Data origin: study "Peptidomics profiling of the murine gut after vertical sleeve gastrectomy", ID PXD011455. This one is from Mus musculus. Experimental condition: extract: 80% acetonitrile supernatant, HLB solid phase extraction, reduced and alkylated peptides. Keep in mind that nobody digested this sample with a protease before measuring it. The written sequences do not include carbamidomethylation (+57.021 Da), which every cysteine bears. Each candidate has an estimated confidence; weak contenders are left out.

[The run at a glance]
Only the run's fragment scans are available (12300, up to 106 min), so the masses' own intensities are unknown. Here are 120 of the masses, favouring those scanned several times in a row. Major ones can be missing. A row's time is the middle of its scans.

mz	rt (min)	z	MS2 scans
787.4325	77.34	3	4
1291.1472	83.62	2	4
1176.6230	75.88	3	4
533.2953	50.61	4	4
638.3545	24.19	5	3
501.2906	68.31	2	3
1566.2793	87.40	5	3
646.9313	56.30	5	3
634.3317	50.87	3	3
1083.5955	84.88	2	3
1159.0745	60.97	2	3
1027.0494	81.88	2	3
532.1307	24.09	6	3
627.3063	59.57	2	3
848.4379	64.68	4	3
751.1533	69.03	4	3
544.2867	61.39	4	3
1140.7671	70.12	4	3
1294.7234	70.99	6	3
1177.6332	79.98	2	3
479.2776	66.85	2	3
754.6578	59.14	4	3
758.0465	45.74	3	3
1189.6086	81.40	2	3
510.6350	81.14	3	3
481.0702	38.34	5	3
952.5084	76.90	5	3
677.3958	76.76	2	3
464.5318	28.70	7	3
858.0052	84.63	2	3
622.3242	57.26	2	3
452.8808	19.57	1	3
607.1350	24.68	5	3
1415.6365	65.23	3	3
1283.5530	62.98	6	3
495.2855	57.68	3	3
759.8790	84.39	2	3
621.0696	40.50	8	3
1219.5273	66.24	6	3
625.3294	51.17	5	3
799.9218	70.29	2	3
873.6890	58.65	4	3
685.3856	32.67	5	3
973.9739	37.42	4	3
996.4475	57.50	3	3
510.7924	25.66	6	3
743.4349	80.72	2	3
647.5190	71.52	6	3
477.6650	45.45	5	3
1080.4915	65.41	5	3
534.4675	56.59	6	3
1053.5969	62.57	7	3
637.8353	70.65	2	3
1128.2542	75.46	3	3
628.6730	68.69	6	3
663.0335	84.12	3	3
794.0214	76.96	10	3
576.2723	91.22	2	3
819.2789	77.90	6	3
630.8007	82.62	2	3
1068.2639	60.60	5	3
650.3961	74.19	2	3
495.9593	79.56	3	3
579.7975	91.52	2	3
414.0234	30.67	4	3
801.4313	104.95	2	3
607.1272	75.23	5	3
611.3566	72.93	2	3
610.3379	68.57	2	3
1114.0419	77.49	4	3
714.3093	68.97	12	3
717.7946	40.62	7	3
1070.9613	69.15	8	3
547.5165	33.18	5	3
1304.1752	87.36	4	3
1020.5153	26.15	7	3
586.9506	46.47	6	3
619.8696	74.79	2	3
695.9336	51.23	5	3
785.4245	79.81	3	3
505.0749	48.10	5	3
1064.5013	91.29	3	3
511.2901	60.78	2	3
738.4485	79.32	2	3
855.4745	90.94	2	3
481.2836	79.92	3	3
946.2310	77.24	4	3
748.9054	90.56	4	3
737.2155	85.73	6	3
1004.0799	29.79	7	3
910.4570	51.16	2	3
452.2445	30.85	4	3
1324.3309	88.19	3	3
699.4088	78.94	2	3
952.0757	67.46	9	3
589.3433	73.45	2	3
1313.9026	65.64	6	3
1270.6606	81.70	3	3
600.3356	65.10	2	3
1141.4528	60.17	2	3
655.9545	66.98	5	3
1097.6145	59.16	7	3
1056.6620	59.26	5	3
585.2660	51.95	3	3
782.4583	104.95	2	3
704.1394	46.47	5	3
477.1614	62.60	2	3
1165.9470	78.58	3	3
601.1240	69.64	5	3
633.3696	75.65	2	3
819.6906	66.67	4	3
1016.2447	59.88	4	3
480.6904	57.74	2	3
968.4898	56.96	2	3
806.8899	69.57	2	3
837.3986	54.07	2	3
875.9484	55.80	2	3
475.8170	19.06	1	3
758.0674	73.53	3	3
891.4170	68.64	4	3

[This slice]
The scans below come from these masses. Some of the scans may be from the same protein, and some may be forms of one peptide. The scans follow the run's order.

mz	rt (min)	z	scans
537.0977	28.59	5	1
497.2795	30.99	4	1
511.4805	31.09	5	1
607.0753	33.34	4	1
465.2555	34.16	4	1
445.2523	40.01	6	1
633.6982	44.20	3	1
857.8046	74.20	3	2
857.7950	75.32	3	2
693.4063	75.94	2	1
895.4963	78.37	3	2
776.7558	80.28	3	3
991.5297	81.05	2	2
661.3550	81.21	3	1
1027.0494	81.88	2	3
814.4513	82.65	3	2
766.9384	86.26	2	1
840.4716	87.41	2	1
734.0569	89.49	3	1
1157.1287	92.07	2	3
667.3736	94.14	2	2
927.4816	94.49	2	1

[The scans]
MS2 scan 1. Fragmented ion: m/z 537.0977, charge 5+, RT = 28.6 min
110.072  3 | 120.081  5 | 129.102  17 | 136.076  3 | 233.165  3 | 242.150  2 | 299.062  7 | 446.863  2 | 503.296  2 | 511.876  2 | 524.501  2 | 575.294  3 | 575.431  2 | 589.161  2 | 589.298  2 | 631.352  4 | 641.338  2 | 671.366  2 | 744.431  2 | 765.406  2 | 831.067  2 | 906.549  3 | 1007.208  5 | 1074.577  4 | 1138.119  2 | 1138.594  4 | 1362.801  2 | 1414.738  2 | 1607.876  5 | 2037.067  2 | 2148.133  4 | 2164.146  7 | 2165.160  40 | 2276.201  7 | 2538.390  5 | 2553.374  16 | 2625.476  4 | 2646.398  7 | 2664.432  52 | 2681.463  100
Interpretation: KFLQPGSQRKPPMDAKQIQEARK - highly likely, 90%
Fragment assignments: 120.081 -> imm F | 129.102 -> y1-H2O+ | 503.296 -> y4+ | 631.352 -> y5+ | 744.431 -> y6+ | 1074.577 -> y19-NH3++ | 1138.119 -> y20-H2O++ | 1138.594 -> y20-NH3++ | 1414.738 -> y12+ | 2148.133 -> y19-NH3+ | 2165.160 -> y19+ | 2276.201 -> y20-NH3+ | 2553.374 -> y22+ | 2681.463 -> prec+

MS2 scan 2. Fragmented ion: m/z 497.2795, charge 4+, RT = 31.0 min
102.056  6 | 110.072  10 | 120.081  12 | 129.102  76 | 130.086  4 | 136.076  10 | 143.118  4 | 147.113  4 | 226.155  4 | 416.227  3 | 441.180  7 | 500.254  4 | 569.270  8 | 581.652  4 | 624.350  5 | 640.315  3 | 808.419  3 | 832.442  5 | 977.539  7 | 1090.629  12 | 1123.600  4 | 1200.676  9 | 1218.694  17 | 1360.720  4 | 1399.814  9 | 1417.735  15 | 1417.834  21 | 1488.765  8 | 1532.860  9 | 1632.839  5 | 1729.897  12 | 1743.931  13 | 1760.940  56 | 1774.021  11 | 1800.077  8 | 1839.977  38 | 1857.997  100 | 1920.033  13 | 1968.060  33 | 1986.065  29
Interpretation: KPPMDAKQIQEARKAFK - almost certain, 99%
Fragment assignments: 102.056 -> imm E | 120.081 -> imm F | 129.102 -> y1-H2O+ | 130.086 -> y1-NH3+ | 147.113 -> y1+ | 226.155 -> b2+ | 441.180 -> PPMD internal | 569.270 -> b5+ | 640.315 -> b6+ | 832.442 -> y14++ | 977.539 -> y8+ | 1090.629 -> y9+ | 1200.676 -> y10-H2O+ | 1218.694 -> y10+ | 1399.814 -> y12-H2O+ | 1417.834 -> y12+ | 1532.860 -> y13+ | 1743.931 -> y15-NH3+ | 1760.940 -> y15+ | 1839.977 -> b16+ | 1857.997 -> y16+

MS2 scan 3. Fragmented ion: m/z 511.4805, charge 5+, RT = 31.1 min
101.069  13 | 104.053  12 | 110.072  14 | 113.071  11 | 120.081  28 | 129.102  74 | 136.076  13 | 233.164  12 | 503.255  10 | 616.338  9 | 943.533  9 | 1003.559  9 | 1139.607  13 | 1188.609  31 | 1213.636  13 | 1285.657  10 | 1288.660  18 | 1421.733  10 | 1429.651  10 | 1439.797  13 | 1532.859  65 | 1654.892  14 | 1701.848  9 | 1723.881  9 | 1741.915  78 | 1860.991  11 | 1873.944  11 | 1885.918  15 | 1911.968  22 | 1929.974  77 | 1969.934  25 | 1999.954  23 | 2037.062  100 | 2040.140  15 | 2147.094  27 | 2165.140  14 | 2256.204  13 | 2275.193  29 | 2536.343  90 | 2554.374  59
Compared with scan 1, this peptide measures about 128.09 Da lighter. Moved by the same mass: scan 1's y5+ to 503.255 (y4+ here), y6+ to 616.338 (y5+ here), y19+ to 2037.062 (y18+ here).
Interpretation: KFLQPGSQRKPPMDAKQIQEAR - highly likely, 90%
Fragment assignments: 101.069 -> imm Q | 104.053 -> imm M | 120.081 -> imm F | 503.255 -> y4+ | 616.338 -> y5+ | 943.533 -> y8+ | 1139.607 -> y20++ | 2037.062 -> y18+ | 2147.094 -> y19-H2O+ | 2165.140 -> y19+

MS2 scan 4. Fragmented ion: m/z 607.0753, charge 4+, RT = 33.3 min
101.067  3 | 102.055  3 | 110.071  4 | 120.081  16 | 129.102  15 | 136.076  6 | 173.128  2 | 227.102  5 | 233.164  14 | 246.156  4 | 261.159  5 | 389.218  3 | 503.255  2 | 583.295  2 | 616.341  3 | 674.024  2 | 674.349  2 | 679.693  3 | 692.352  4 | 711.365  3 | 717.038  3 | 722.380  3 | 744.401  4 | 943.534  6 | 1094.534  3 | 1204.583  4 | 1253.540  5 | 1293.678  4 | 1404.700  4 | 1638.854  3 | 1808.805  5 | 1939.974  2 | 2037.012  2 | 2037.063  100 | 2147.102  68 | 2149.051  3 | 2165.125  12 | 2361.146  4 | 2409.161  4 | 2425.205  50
Compared with scan 3, the neutral mass is about 128.09 Da lighter. Shared peaks include scan 3's y4+, y5+, y8+, y18+ and y19+.
Interpretation: FLQPGSQRKPPMDAKQIQEAR - highly likely, 90%
Fragment assignments: 102.055 -> imm E | 120.081 -> imm F | 233.164 -> a2+ | 246.156 -> y2+ | 261.159 -> b2+ | 389.218 -> b3+ | 503.255 -> y4+ | 616.341 -> y5+ | 679.693 -> y18+++ | 692.352 -> y12++ | 722.380 -> y19+++ | 744.401 -> y6+ | 943.534 -> y8+ | 2037.063 -> y18+ | 2147.102 -> y19-H2O+ | 2165.125 -> y19+

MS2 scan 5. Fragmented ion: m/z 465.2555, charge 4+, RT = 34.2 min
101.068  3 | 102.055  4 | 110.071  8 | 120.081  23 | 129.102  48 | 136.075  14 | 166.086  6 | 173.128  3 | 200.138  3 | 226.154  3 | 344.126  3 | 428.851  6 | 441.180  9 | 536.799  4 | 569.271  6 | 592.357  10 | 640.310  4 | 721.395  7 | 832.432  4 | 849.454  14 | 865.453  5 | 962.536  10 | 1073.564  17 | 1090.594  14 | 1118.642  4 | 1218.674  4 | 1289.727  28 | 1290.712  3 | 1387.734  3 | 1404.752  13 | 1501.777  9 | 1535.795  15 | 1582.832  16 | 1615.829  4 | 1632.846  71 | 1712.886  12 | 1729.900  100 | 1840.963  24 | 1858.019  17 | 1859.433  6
Relative to scan 2, the neutral mass is about 128.10 Da lighter. Recurring here: that scan's b2+, b5+ and b6+. Shifted by that mass: that scan's y8+ to 849.454 (y7+ here), y9+ to 962.536 (y8+ here), y10+ to 1090.594 (y9+ here), y12+ to 1289.727 (y11+ here), y13+ to 1404.752 (y12+ here).
Interpretation: KPPMDAKQIQEARKAF - almost certain, 99%
Fragment assignments: 102.055 -> imm E | 120.081 -> imm F | 166.086 -> y1+ | 200.138 -> AK internal | 226.154 -> b2+ | 344.126 -> PMD internal | 441.180 -> PPMD internal | 536.799 -> y9-H2O++ | 569.271 -> b5+ | 592.357 -> y5+ | 640.310 -> b6+ | 721.395 -> y6+ | 832.432 -> y7-NH3+ | 849.454 -> y7+ | 865.453 -> y15++ | 962.536 -> y8+ | 1073.564 -> y9-NH3+ | 1090.594 -> y9+ | 1289.727 -> y11+ | 1387.734 -> y12-NH3+ | 1404.752 -> y12+ | 1535.795 -> y13+ | 1615.829 -> y14-NH3+ | 1632.846 -> y14+ | 1712.886 -> y15-NH3+ | 1729.900 -> y15+

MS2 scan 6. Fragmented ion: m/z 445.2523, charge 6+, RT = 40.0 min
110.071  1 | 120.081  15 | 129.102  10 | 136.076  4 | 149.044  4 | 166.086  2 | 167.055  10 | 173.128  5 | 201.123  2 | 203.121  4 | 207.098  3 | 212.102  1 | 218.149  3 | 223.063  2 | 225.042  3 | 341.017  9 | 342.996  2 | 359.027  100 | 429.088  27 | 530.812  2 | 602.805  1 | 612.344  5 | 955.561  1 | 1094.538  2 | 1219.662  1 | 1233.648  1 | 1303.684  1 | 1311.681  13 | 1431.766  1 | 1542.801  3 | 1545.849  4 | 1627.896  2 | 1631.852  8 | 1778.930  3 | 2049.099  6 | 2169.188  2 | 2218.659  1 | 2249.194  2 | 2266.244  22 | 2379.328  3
Interpretation: ISSLPNVKKFLQPGSQRKPPMDAK - highly likely, 90%
Fragment assignments: 120.081 -> imm F | 129.102 -> y1-H2O+ | 173.128 -> a2+ | 201.123 -> b2+ | 218.149 -> y2+ | 1311.681 -> y12+ | 2169.188 -> y19+ | 2266.244 -> y20+ | 2379.328 -> y21+

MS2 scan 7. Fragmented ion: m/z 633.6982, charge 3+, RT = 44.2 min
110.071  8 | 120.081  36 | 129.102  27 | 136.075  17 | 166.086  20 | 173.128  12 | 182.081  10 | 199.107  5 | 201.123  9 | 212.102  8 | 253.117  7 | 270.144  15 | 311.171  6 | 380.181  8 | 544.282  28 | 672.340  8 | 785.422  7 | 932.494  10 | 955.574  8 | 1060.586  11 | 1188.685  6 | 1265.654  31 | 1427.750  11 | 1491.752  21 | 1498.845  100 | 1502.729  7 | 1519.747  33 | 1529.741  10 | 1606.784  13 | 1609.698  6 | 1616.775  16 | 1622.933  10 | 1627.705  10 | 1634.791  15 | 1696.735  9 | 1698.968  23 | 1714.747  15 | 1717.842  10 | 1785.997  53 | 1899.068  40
Against scan 6, this peptide measures about 767.40 Da lighter. The peaks in common include scan 6's b2+. Moved by the same mass: scan 6's y12+ to 544.282 (y5+ here), y20+ to 1498.845 (y13+ here).
Interpretation: ISSLPNVKKFLQPGSQR - almost certain, 99%
Fragment assignments: 120.081 -> imm F | 173.128 -> a2+ | 201.123 -> b2+ | 212.102 -> PN internal | 270.144 -> b3-H2O+ | 311.171 -> PNV internal | 544.282 -> y5+ | 672.340 -> y6+ | 785.422 -> y7+ | 932.494 -> y8+ | 1060.586 -> y9+ | 1188.685 -> y10+ | 1498.845 -> y13+ | 1698.968 -> y15+ | 1785.997 -> y16+ | 1899.068 -> prec+

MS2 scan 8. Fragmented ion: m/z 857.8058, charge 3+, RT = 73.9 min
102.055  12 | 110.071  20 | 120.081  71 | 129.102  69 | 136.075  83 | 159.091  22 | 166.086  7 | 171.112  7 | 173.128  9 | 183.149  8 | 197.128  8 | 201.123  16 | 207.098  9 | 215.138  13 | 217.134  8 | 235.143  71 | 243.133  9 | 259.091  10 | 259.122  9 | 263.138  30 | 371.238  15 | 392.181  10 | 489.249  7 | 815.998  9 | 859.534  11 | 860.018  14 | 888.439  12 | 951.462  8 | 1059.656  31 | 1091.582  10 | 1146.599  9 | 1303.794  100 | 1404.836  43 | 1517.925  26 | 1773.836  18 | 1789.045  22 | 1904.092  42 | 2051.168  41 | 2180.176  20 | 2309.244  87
Interpretation: YVEEFDASLLTPFPLLKAFKSR - highly likely, 90%
Fragment assignments: 102.055 -> imm E | 120.081 -> imm F | 136.075 -> imm Y | 173.128 -> SL-CO internal | 197.128 -> LT-H2O internal | 201.123 -> SL internal | 215.138 -> LT internal | 235.143 -> a2+ | 259.091 -> EE internal | 263.138 -> b2+ | 392.181 -> b3+ | 815.998 -> y14++ | 859.534 -> y15++ | 1059.656 -> y9+ | 1091.582 -> b19++ | 1146.599 -> b20-H2O++ | 1303.794 -> y11+ | 1404.836 -> y12+ | 1517.925 -> y13+ | 1789.045 -> y16+ | 1904.092 -> y17+ | 2051.168 -> y18+ | 2180.176 -> y19+ | 2309.244 -> y20+

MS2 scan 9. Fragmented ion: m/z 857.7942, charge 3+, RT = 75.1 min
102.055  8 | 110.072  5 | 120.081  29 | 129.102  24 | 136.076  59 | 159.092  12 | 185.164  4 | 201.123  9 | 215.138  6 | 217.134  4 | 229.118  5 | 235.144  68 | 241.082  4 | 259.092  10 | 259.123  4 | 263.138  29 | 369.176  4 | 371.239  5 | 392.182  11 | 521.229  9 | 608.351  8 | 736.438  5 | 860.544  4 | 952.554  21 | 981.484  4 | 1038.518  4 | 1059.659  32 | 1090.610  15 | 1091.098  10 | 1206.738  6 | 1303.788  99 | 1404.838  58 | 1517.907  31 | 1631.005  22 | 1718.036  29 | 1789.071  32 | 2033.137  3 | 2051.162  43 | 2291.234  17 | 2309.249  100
The same precursor as scan 8. Recurring here: scan 8's b3+, y9+, y11+, y12+, y13+, y16+, y18+ and y20+.
Interpretation: YVEEFDASLLTPFPLLKAFKSR - highly likely, 90%
Fragment assignments: 102.055 -> imm E | 120.081 -> imm F | 136.076 -> imm Y | 201.123 -> SL internal | 215.138 -> LT internal | 229.118 -> VE internal | 235.144 -> a2+ | 241.082 -> EE-H2O internal | 259.092 -> EE internal | 263.138 -> b2+ | 392.182 -> b3+ | 521.229 -> b4+ | 608.351 -> y5+ | 736.438 -> y6+ | 952.554 -> y17++ | 1059.659 -> y9+ | 1090.610 -> y19++ | 1206.738 -> y10+ | 1303.788 -> y11+ | 1404.838 -> y12+ | 1517.907 -> y13+ | 1631.005 -> y14+ | 1718.036 -> y15+ | 1789.071 -> y16+ | 2033.137 -> y18-H2O+ | 2051.162 -> y18+ | 2291.234 -> y20-H2O+ | 2309.249 -> y20+

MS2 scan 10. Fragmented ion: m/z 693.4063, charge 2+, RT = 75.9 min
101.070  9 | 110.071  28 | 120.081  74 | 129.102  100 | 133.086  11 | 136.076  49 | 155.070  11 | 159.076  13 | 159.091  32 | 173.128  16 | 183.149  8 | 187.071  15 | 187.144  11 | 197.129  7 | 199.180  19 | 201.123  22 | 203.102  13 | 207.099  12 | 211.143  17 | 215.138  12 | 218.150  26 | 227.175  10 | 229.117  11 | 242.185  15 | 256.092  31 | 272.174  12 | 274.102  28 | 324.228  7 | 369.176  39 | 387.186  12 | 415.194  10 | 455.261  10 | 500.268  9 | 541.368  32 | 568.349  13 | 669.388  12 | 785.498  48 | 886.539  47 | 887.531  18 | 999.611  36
Interpretation: DASLLTPFPLLKA - almost certain, 99%
Fragment assignments: 120.081 -> imm F | 159.076 -> a2+ | 183.149 -> PL-CO internal | 187.071 -> b2+ | 187.144 -> LT-CO internal | 197.129 -> LT-H2O internal | 199.180 -> LL-CO internal | 201.123 -> y2-NH3+ | 211.143 -> PL internal | 215.138 -> LT internal | 218.150 -> y2+ | 227.175 -> LL internal | 242.185 -> LK internal | 256.092 -> b3-H2O+ | 274.102 -> b3+ | 324.228 -> PLL internal | 369.176 -> b4-H2O+ | 387.186 -> b4+ | 455.261 -> PFPL internal | 500.268 -> b5+ | 541.368 -> y5+ | 568.349 -> PFPLL internal | 785.498 -> y7+ | 886.539 -> y8+ | 999.611 -> y9+

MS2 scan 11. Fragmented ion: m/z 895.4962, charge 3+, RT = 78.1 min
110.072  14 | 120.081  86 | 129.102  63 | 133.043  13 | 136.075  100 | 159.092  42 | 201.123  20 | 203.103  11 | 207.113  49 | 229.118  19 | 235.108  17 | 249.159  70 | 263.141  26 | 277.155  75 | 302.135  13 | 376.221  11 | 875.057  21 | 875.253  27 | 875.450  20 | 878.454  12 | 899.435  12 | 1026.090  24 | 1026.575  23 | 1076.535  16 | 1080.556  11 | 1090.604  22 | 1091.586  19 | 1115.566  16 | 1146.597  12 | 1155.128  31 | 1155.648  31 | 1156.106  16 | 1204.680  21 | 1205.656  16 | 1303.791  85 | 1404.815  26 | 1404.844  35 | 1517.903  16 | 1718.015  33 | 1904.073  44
Relative to scan 8, this peptide measures about 113.07 Da heavier. Shared peaks include that scan's y11+, y12+, y13+ and y17+.
Interpretation: LYVEEFDASLLTPFPLLKAFKSR - highly likely, 90%
Fragment assignments: 120.081 -> imm F | 136.075 -> imm Y | 201.123 -> SL internal | 229.118 -> VE internal | 249.159 -> a2+ | 263.141 -> YV internal | 277.155 -> b2+ | 376.221 -> b3+ | 1026.090 -> y18++ | 1090.604 -> y19++ | 1146.597 -> y20-NH3++ | 1155.128 -> y20++ | 1204.680 -> y21++ | 1303.791 -> y11+ | 1404.844 -> y12+ | 1517.903 -> y13+ | 1718.015 -> y15+ | 1904.073 -> y17+

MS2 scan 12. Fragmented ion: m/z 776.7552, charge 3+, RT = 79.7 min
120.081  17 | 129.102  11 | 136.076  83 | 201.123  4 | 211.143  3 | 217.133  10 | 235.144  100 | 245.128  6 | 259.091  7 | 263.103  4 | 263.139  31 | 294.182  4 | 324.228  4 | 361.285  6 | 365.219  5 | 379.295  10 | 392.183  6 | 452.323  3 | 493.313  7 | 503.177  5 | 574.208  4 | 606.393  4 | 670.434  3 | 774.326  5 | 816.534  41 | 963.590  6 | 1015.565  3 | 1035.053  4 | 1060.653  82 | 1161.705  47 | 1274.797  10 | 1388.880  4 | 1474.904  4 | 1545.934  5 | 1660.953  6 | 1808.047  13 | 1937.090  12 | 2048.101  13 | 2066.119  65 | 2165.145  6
Against scan 9, the neutral mass is about 243.12 Da lighter. Shared peaks include that scan's b2+ and b3+. Shifted by that mass: scan 9's y6+ to 493.313 (y4+ here), y9+ to 816.534 (y7+ here), y11+ to 1060.653 (y9+ here), y12+ to 1161.705 (y10+ here), y13+ to 1274.797 (y11+ here).
Interpretation: YVEEFDASLLTPFPLLKAFK - almost certain, 99%
Fragment assignments: 120.081 -> imm F | 129.102 -> y1-H2O+ | 136.076 -> imm Y | 201.123 -> SL internal | 211.143 -> PL internal | 235.144 -> a2+ | 245.128 -> b2-H2O+ | 259.091 -> EE internal | 263.103 -> FD internal | 263.139 -> b2+ | 294.182 -> y2+ | 324.228 -> PLL internal | 365.219 -> y3+ | 392.183 -> b3+ | 452.323 -> PLLK internal | 493.313 -> y4+ | 606.393 -> y5+ | 816.534 -> y7+ | 963.590 -> y8+ | 1060.653 -> y9+ | 1161.705 -> y10+ | 1274.797 -> y11+ | 1474.904 -> y13+ | 1545.934 -> y14+ | 1660.953 -> y15+ | 1808.047 -> y16+ | 1937.090 -> y17+ | 2048.101 -> y18-H2O+ | 2066.119 -> y18+ | 2165.145 -> b19-NH3+

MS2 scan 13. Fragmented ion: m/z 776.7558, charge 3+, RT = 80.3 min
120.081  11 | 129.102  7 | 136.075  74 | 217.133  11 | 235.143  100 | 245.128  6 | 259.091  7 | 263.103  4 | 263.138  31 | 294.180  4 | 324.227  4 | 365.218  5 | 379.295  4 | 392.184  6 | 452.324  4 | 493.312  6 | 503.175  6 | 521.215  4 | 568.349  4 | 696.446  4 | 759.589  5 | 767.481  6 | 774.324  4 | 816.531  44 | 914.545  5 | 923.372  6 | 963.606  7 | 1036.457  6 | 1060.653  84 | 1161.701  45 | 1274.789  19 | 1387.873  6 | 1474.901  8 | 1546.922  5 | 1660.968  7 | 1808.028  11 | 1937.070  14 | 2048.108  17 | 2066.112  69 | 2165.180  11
Same precursor as scan 12. Recurring here: scan 12's y9+, y10+, y11+, y13+, y15+, y16+, y17+ and y18+.
Interpretation: YVEEFDASLLTPFPLLKAFK - almost certain, 99%
Fragment assignments: 120.081 -> imm F | 129.102 -> y1-H2O+ | 136.075 -> imm Y | 235.143 -> a2+ | 245.128 -> b2-H2O+ | 259.091 -> EE internal | 263.103 -> FD internal | 263.138 -> b2+ | 294.180 -> y2+ | 324.227 -> PLL internal | 365.218 -> y3+ | 392.184 -> b3+ | 452.324 -> PLLK internal | 493.312 -> y4+ | 568.349 -> PFPLL internal | 696.446 -> PFPLLK internal | 816.531 -> y7+ | 923.372 -> b8-H2O+ | 963.606 -> y8+ | 1036.457 -> b9-H2O+ | 1060.653 -> y9+ | 1161.701 -> y10+ | 1274.789 -> y11+ | 1387.873 -> y12+ | 1474.901 -> y13+ | 1660.968 -> y15+ | 1808.028 -> y16+ | 1937.070 -> y17+ | 2048.108 -> y18-H2O+ | 2066.112 -> y18+ | 2165.180 -> y19+

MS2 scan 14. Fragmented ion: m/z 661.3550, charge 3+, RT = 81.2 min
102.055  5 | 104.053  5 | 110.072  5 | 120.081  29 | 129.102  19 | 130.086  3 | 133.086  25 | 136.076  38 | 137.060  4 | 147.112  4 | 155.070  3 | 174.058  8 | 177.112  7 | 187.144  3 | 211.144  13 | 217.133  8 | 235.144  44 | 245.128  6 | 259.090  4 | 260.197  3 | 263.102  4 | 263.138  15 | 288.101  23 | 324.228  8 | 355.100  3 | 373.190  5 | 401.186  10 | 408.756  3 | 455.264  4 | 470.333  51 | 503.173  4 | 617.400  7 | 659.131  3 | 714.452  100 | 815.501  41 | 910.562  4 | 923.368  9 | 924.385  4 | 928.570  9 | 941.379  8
Compared with scan 12, this peptide measures about 346.20 Da lighter. Recurring here: scan 12's b2+. Shifted by that mass: that scan's y4+ to 147.112 (y1+ here), y5+ to 260.197 (y2+ here), y7+ to 470.333 (y4+ here), y8+ to 617.400 (y5+ here), y9+ to 714.452 (y6+ here).
Interpretation: YVEEFDASLLTPFPLLK - almost certain, 99%
Fragment assignments: 102.055 -> imm E | 120.081 -> imm F | 129.102 -> y1-H2O+ | 130.086 -> y1-NH3+ | 136.076 -> imm Y | 147.112 -> y1+ | 187.144 -> y3++ | 211.144 -> PL internal | 235.144 -> a2+ | 245.128 -> b2-H2O+ | 259.090 -> EE internal | 260.197 -> y2+ | 263.102 -> FD internal | 263.138 -> b2+ | 324.228 -> PLL internal | 455.264 -> PFPL internal | 470.333 -> y4+ | 617.400 -> y5+ | 714.452 -> y6+ | 815.501 -> y7+ | 923.368 -> b8-H2O+ | 941.379 -> b8+

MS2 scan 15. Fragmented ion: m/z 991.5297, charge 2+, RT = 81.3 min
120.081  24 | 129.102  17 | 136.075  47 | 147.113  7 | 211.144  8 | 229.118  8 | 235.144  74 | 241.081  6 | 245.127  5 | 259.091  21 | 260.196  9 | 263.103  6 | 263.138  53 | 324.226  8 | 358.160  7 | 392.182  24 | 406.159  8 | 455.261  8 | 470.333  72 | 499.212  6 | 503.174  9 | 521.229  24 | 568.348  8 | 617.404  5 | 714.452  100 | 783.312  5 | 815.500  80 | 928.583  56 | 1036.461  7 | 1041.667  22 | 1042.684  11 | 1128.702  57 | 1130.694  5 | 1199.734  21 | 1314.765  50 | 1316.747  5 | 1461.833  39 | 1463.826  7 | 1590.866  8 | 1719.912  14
The same neutral mass as scan 14, at another charge and at about the same time. The peaks in common include scan 14's b2+, y1+, y2+, y4+, y5+, y6+ and y7+.
Interpretation: YVEEFDASLLTPFPLLK - almost certain, 99%
Fragment assignments: 120.081 -> imm F | 129.102 -> y1-H2O+ | 136.075 -> imm Y | 147.113 -> y1+ | 211.144 -> PL internal | 229.118 -> VE internal | 235.144 -> a2+ | 241.081 -> EE-H2O internal | 245.127 -> b2-H2O+ | 259.091 -> EE internal | 260.196 -> y2+ | 263.103 -> FD internal | 263.138 -> b2+ | 324.226 -> PLL internal | 358.160 -> VEE internal | 392.182 -> b3+ | 406.159 -> EEF internal | 455.261 -> PFPL internal | 470.333 -> y4+ | 521.229 -> b4+ | 568.348 -> PFPLL internal | 617.404 -> y5+ | 714.452 -> y6+ | 783.312 -> b6+ | 815.500 -> y7+ | 928.583 -> y8+ | 1036.461 -> b9-H2O+ | 1041.667 -> y9+ | 1128.702 -> y10+ | 1199.734 -> y11+ | 1314.765 -> y12+ | 1461.833 -> y13+ | 1590.866 -> y14+ | 1719.912 -> y15+

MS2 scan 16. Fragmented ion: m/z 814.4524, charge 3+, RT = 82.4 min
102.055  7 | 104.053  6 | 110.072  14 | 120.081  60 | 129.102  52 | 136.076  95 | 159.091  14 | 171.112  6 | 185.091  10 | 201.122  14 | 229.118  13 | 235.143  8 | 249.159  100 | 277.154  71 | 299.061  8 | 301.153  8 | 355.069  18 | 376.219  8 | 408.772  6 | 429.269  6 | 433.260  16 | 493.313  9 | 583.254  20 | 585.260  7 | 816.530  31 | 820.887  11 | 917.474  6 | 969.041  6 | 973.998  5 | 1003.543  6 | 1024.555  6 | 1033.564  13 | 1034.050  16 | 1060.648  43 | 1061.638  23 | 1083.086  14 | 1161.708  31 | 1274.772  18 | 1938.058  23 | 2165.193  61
Relative to scan 13, this peptide measures about 113.09 Da heavier. Recurring here: that scan's y4+, y7+, y9+, y10+, y11+ and y19+. Moved by the same mass: that scan's b2+ to 376.219 (b3+ here).
Interpretation: LYVEEFDASLLTPFPLLKAFK - highly likely, 90%
Fragment assignments: 102.055 -> imm E | 120.081 -> imm F | 129.102 -> y1-H2O+ | 136.076 -> imm Y | 201.122 -> SL internal | 229.118 -> VE internal | 249.159 -> a2+ | 277.154 -> b2+ | 376.219 -> b3+ | 408.772 -> y7++ | 493.313 -> y4+ | 816.530 -> y7+ | 969.041 -> y17++ | 1024.555 -> y18-H2O++ | 1033.564 -> y18++ | 1060.648 -> y9+ | 1083.086 -> y19++ | 1161.708 -> y10+ | 1274.772 -> y11+ | 2165.193 -> y19+

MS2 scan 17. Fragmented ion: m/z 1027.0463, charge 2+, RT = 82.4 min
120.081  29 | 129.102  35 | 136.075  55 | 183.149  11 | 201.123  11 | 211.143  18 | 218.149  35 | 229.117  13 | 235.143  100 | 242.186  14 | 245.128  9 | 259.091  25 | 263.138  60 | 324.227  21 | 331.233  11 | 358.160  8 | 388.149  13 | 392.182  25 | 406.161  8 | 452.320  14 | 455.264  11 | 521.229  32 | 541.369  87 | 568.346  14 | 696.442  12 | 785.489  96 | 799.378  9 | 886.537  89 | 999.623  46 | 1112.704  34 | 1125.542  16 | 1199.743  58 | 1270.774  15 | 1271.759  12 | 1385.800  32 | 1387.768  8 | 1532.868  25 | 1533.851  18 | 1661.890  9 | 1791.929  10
Compared with scan 15, the neutral mass is about 71.03 Da heavier. Shared peaks include that scan's b2+ and b3+. Shifted by that mass: scan 15's y1+ to 218.149 (y2+ here), y2+ to 331.233 (y3+ here), y4+ to 541.369 (y5+ here), y6+ to 785.489 (y7+ here), y7+ to 886.537 (y8+ here).
Interpretation: YVEEFDASLLTPFPLLKA - almost certain, 99%
Fragment assignments: 120.081 -> imm F | 136.075 -> imm Y | 183.149 -> PL-CO internal | 201.123 -> y2-NH3+ | 211.143 -> PL internal | 218.149 -> y2+ | 229.117 -> VE internal | 235.143 -> a2+ | 242.186 -> LK internal | 245.128 -> b2-H2O+ | 259.091 -> EE internal | 263.138 -> b2+ | 324.227 -> PLL internal | 331.233 -> y3+ | 358.160 -> VEE internal | 388.149 -> EEF-H2O internal | 392.182 -> b3+ | 406.161 -> EEF internal | 452.320 -> PLLK internal | 455.264 -> PFPL internal | 541.369 -> y5+ | 568.346 -> PFPLL internal | 696.442 -> PFPLLK internal | 785.489 -> y7+ | 886.537 -> y8+ | 999.623 -> y9+ | 1112.704 -> y10+ | 1199.743 -> y11+ | 1270.774 -> y12+ | 1385.800 -> y13+ | 1532.868 -> y14+

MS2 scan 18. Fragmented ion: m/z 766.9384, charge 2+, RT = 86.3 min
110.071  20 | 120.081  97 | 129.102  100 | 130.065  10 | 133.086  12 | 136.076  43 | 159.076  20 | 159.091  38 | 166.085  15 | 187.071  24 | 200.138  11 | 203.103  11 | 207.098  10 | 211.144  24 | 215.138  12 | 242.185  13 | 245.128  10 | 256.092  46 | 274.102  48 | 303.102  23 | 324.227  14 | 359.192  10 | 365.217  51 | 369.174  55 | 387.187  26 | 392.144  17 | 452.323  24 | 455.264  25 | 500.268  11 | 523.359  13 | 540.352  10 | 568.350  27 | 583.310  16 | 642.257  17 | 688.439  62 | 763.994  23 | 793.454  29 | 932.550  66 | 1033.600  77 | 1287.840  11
Compared with scan 10, the neutral mass is about 147.06 Da heavier. Recurring here: that scan's b2+, b3+, b4+ and b5+. Moved by the same mass: that scan's y2+ to 365.217 (y3+ here), y5+ to 688.439 (y6+ here), y7+ to 932.550 (y8+ here), y8+ to 1033.600 (y9+ here).
Interpretation: DASLLTPFPLLKAF - almost certain, 99%
Fragment assignments: 120.081 -> imm F | 159.076 -> a2+ | 166.085 -> y1+ | 187.071 -> b2+ | 200.138 -> KA internal | 211.144 -> PL internal | 215.138 -> LT internal | 242.185 -> LK internal | 245.128 -> PF internal | 256.092 -> b3-H2O+ | 274.102 -> b3+ | 324.227 -> PLL internal | 359.192 -> a4+ | 365.217 -> y3+ | 369.174 -> b4-H2O+ | 387.187 -> b4+ | 452.323 -> PLLK internal | 455.264 -> PFPL internal | 500.268 -> b5+ | 523.359 -> PLLKA internal | 568.350 -> PFPLL internal | 583.310 -> b6-H2O+ | 688.439 -> y6+ | 932.550 -> y8+ | 1033.600 -> y9+

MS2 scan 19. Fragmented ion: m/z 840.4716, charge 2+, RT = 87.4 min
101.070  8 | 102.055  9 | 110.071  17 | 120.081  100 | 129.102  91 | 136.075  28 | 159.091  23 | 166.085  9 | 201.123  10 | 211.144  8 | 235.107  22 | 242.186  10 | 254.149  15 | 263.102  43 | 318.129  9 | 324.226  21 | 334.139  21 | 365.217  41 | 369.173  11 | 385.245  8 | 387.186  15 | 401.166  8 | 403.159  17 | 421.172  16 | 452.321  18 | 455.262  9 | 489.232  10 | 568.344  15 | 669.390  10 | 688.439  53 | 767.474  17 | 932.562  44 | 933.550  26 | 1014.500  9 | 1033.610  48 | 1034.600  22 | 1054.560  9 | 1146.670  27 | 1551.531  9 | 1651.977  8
Against scan 18, this peptide measures about 147.07 Da heavier. The peaks in common include scan 18's y1+, y3+, y6+, y8+ and y9+. Shifted by that mass: scan 18's b2+ to 334.139 (b3+ here), b3+ to 421.172 (b4+ here).
Interpretation: FDASLLTPFPLLKAF - almost certain, 99%
Fragment assignments: 120.081 -> imm F | 166.085 -> y1+ | 201.123 -> SL internal | 211.144 -> PL internal | 235.107 -> a2+ | 242.186 -> LK internal | 263.102 -> b2+ | 324.226 -> PLL internal | 334.139 -> b3+ | 365.217 -> y3+ | 385.245 -> ASLL internal | 387.186 -> DASL internal | 403.159 -> b4-H2O+ | 421.172 -> b4+ | 452.321 -> PLLK internal | 455.262 -> PFPL internal | 568.344 -> PFPLL internal | 688.439 -> y6+ | 932.562 -> y8+ | 1033.610 -> y9+

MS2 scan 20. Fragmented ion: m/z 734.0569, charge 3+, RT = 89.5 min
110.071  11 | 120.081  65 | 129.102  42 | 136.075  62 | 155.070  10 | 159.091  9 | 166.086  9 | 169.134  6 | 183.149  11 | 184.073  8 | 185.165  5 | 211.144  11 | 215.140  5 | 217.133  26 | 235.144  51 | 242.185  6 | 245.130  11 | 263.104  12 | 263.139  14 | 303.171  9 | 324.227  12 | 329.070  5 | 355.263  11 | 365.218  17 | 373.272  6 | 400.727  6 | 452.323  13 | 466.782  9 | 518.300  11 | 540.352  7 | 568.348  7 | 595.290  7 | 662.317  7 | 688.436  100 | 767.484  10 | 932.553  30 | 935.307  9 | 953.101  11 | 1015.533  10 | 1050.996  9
Relative to scan 12, the neutral mass is about 128.09 Da lighter. Shared peaks include that scan's b2+. Moved by the same mass: scan 12's y2+ to 166.086 (y1+ here), y4+ to 365.218 (y3+ here), y7+ to 688.436 (y6+ here), y9+ to 932.553 (y8+ here).
Interpretation: YVEEFDASLLTPFPLLKAF - highly likely, 90%
Fragment assignments: 120.081 -> imm F | 136.075 -> imm Y | 166.086 -> y1+ | 183.149 -> PL-CO internal | 211.144 -> PL internal | 215.140 -> LT internal | 235.144 -> a2+ | 242.185 -> LK internal | 245.130 -> b2-H2O+ | 263.104 -> FD internal | 263.139 -> b2+ | 324.227 -> PLL internal | 365.218 -> y3+ | 452.323 -> PLLK internal | 466.782 -> y8++ | 568.348 -> PFPLL internal | 688.436 -> y6+ | 932.553 -> y8+

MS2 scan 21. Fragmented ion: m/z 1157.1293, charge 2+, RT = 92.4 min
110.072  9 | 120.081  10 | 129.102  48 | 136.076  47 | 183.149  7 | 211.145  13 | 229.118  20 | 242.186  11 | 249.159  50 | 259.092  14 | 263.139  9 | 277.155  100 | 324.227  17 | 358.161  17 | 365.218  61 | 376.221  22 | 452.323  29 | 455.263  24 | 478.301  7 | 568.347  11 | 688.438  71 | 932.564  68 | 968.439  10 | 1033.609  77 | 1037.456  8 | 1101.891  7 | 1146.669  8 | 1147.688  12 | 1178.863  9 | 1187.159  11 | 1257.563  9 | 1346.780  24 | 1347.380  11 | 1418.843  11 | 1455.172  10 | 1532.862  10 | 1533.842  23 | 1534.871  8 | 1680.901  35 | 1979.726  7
Relative to scan 20, this peptide measures about 113.10 Da heavier. The peaks in common include scan 20's y3+, y6+ and y8+.
Interpretation: LYVEEFDASLLTPFPLLKAF - highly likely, 90%
Fragment assignments: 120.081 -> imm F | 136.076 -> imm Y | 183.149 -> PL-CO internal | 211.145 -> PL internal | 229.118 -> VE internal | 242.186 -> LK internal | 249.159 -> a2+ | 259.092 -> EE internal | 263.139 -> YV internal | 277.155 -> b2+ | 324.227 -> PLL internal | 358.161 -> VEE internal | 365.218 -> y3+ | 376.221 -> b3+ | 452.323 -> PLLK internal | 455.263 -> PFPL internal | 478.301 -> y4+ | 568.347 -> PFPLL internal | 688.438 -> y6+ | 932.564 -> y8+ | 1033.609 -> y9+ | 1532.862 -> y14+

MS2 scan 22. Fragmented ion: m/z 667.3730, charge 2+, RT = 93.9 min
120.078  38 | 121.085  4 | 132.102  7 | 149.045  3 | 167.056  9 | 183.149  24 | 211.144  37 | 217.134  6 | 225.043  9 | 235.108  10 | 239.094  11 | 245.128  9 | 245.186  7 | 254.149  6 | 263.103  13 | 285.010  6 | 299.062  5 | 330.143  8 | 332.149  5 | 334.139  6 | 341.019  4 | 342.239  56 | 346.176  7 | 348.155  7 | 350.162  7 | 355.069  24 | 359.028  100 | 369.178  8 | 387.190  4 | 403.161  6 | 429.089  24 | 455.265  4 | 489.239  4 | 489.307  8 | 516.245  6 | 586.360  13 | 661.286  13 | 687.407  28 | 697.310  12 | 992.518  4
Against scan 19, this peptide measures about 346.20 Da lighter. Shared peaks include that scan's b2+ and b3+. Shifted by that mass: that scan's y6+ to 342.239 (y3+ here), y8+ to 586.360 (y5+ here), y9+ to 687.407 (y6+ here).
Interpretation: FDASLLTPFPLL - almost certain, 99%
Fragment assignments: 132.102 -> y1+ | 235.108 -> a2+ | 245.186 -> y2+ | 263.103 -> b2+ | 334.139 -> b3+ | 342.239 -> y3+ | 346.176 -> TPF internal | 387.190 -> DASL internal | 403.161 -> b4-H2O+ | 455.265 -> PFPL internal | 489.307 -> y4+ | 516.245 -> b5-H2O+ | 586.360 -> y5+ | 687.407 -> y6+

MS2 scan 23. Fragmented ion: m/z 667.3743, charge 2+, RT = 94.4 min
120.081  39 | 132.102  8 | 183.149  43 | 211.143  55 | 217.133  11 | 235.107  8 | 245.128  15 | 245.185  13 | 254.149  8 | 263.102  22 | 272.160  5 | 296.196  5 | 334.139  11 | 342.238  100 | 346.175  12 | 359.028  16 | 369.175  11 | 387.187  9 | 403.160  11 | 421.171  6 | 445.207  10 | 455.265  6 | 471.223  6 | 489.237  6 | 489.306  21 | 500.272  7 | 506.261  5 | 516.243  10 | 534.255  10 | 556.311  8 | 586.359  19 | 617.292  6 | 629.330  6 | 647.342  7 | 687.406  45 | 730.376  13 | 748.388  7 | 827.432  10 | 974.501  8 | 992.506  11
The same precursor as scan 22. Recurring here: that scan's b2+, b3+, y1+, y2+, y3+, y4+, y5+ and y6+.
Interpretation: FDASLLTPFPLL - almost certain, 99%
Fragment assignments: 120.081 -> imm F | 132.102 -> y1+ | 183.149 -> PL-CO internal | 211.143 -> PL internal | 217.133 -> PF-CO internal | 235.107 -> a2+ | 245.128 -> PF internal | 245.185 -> y2+ | 254.149 -> ASL-H2O internal | 263.102 -> b2+ | 272.160 -> ASL internal | 334.139 -> b3+ | 342.238 -> y3+ | 346.175 -> TPF internal | 387.187 -> DASL internal | 403.160 -> b4-H2O+ | 421.171 -> b4+ | 455.265 -> PFPL internal | 489.306 -> y4+ | 506.261 -> a5+ | 516.243 -> b5-H2O+ | 534.255 -> b5+ | 586.359 -> y5+ | 629.330 -> b6-H2O+ | 647.342 -> b6+ | 687.406 -> y6+ | 730.376 -> b7-H2O+ | 748.388 -> b7+ | 827.432 -> b8-H2O+ | 974.501 -> b9-H2O+ | 992.506 -> b9+

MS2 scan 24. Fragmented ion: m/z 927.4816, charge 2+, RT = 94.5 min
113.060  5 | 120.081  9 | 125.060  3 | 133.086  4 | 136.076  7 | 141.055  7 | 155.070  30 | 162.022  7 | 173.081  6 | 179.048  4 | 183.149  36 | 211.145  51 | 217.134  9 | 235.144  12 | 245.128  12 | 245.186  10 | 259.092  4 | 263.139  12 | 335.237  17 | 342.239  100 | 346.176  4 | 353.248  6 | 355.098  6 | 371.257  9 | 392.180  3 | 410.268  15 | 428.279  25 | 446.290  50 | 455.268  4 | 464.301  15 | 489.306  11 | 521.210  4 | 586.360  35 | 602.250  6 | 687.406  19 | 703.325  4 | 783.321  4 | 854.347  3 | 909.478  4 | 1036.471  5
Relative to scan 14, this peptide measures about 128.09 Da lighter. Shared peaks include scan 14's b2+. Moved by the same mass: that scan's y4+ to 342.239 (y3+ here), y5+ to 489.306 (y4+ here), y6+ to 586.360 (y5+ here), y7+ to 687.406 (y6+ here).
Interpretation: YVEEFDASLLTPFPLL - almost certain, 99%
Fragment assignments: 120.081 -> imm F | 136.076 -> imm Y | 183.149 -> PL-CO internal | 211.145 -> PL internal | 235.144 -> a2+ | 245.128 -> b2-H2O+ | 245.186 -> y2+ | 259.092 -> EE internal | 263.139 -> b2+ | 342.239 -> y3+ | 346.176 -> TPF internal | 392.180 -> b3+ | 455.268 -> PFPL internal | 489.306 -> y4+ | 586.360 -> y5+ | 687.406 -> y6+ | 783.321 -> b6+ | 1036.471 -> b9-H2O+

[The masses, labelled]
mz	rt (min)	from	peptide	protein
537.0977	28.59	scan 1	KFLQPGSQRKPPMDAKQIQEARK	Gsta1
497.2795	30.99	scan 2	KPPMDAKQIQEARKAFK	Gsta1
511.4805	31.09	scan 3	KFLQPGSQRKPPMDAKQIQEAR	Gsta1
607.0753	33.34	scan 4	FLQPGSQRKPPMDAKQIQEAR	Gsta1
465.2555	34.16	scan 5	KPPMDAKQIQEARKAF	Gsta1
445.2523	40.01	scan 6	ISSLPNVKKFLQPGSQRKPPMDAK	Gsta1
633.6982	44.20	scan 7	ISSLPNVKKFLQPGSQR	Gsta1
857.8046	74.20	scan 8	YVEEFDASLLTPFPLLKAFKSR	Gsta1
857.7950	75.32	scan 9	YVEEFDASLLTPFPLLKAFKSR	Gsta1
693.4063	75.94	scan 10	DASLLTPFPLLKA	Gsta1 (or a close relative)
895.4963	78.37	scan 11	LYVEEFDASLLTPFPLLKAFKSR	Gsta1
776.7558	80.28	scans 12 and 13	YVEEFDASLLTPFPLLKAFK	Gsta1
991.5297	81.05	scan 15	YVEEFDASLLTPFPLLK	Gsta1
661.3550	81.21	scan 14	YVEEFDASLLTPFPLLK	Gsta1
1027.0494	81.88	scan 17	YVEEFDASLLTPFPLLKA	Gsta1
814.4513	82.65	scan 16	LYVEEFDASLLTPFPLLKAFK	Gsta1
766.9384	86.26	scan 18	DASLLTPFPLLKAF	Gsta1 (or a close relative)
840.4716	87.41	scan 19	FDASLLTPFPLLKAF	Gsta1
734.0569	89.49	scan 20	YVEEFDASLLTPFPLLKAF	Gsta1
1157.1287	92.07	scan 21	LYVEEFDASLLTPFPLLKAF	Gsta1
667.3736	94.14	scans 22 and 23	FDASLLTPFPLL	Gsta1
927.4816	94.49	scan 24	YVEEFDASLLTPFPLL	Gsta1

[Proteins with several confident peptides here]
- Scans 1, 2, 3, 4, 5, 6, 7, 8, 9, 10, 11, 12, 13, 14, 15, 16, 17, 18, 19, 20, 21, 22, 23 and 24: 20 peptides of Glutathione S-transferase A1 (Gsta1, P13745). These scans cover residues 165-221 of its 223 residues. 2 of the peptides could also come from a close relative.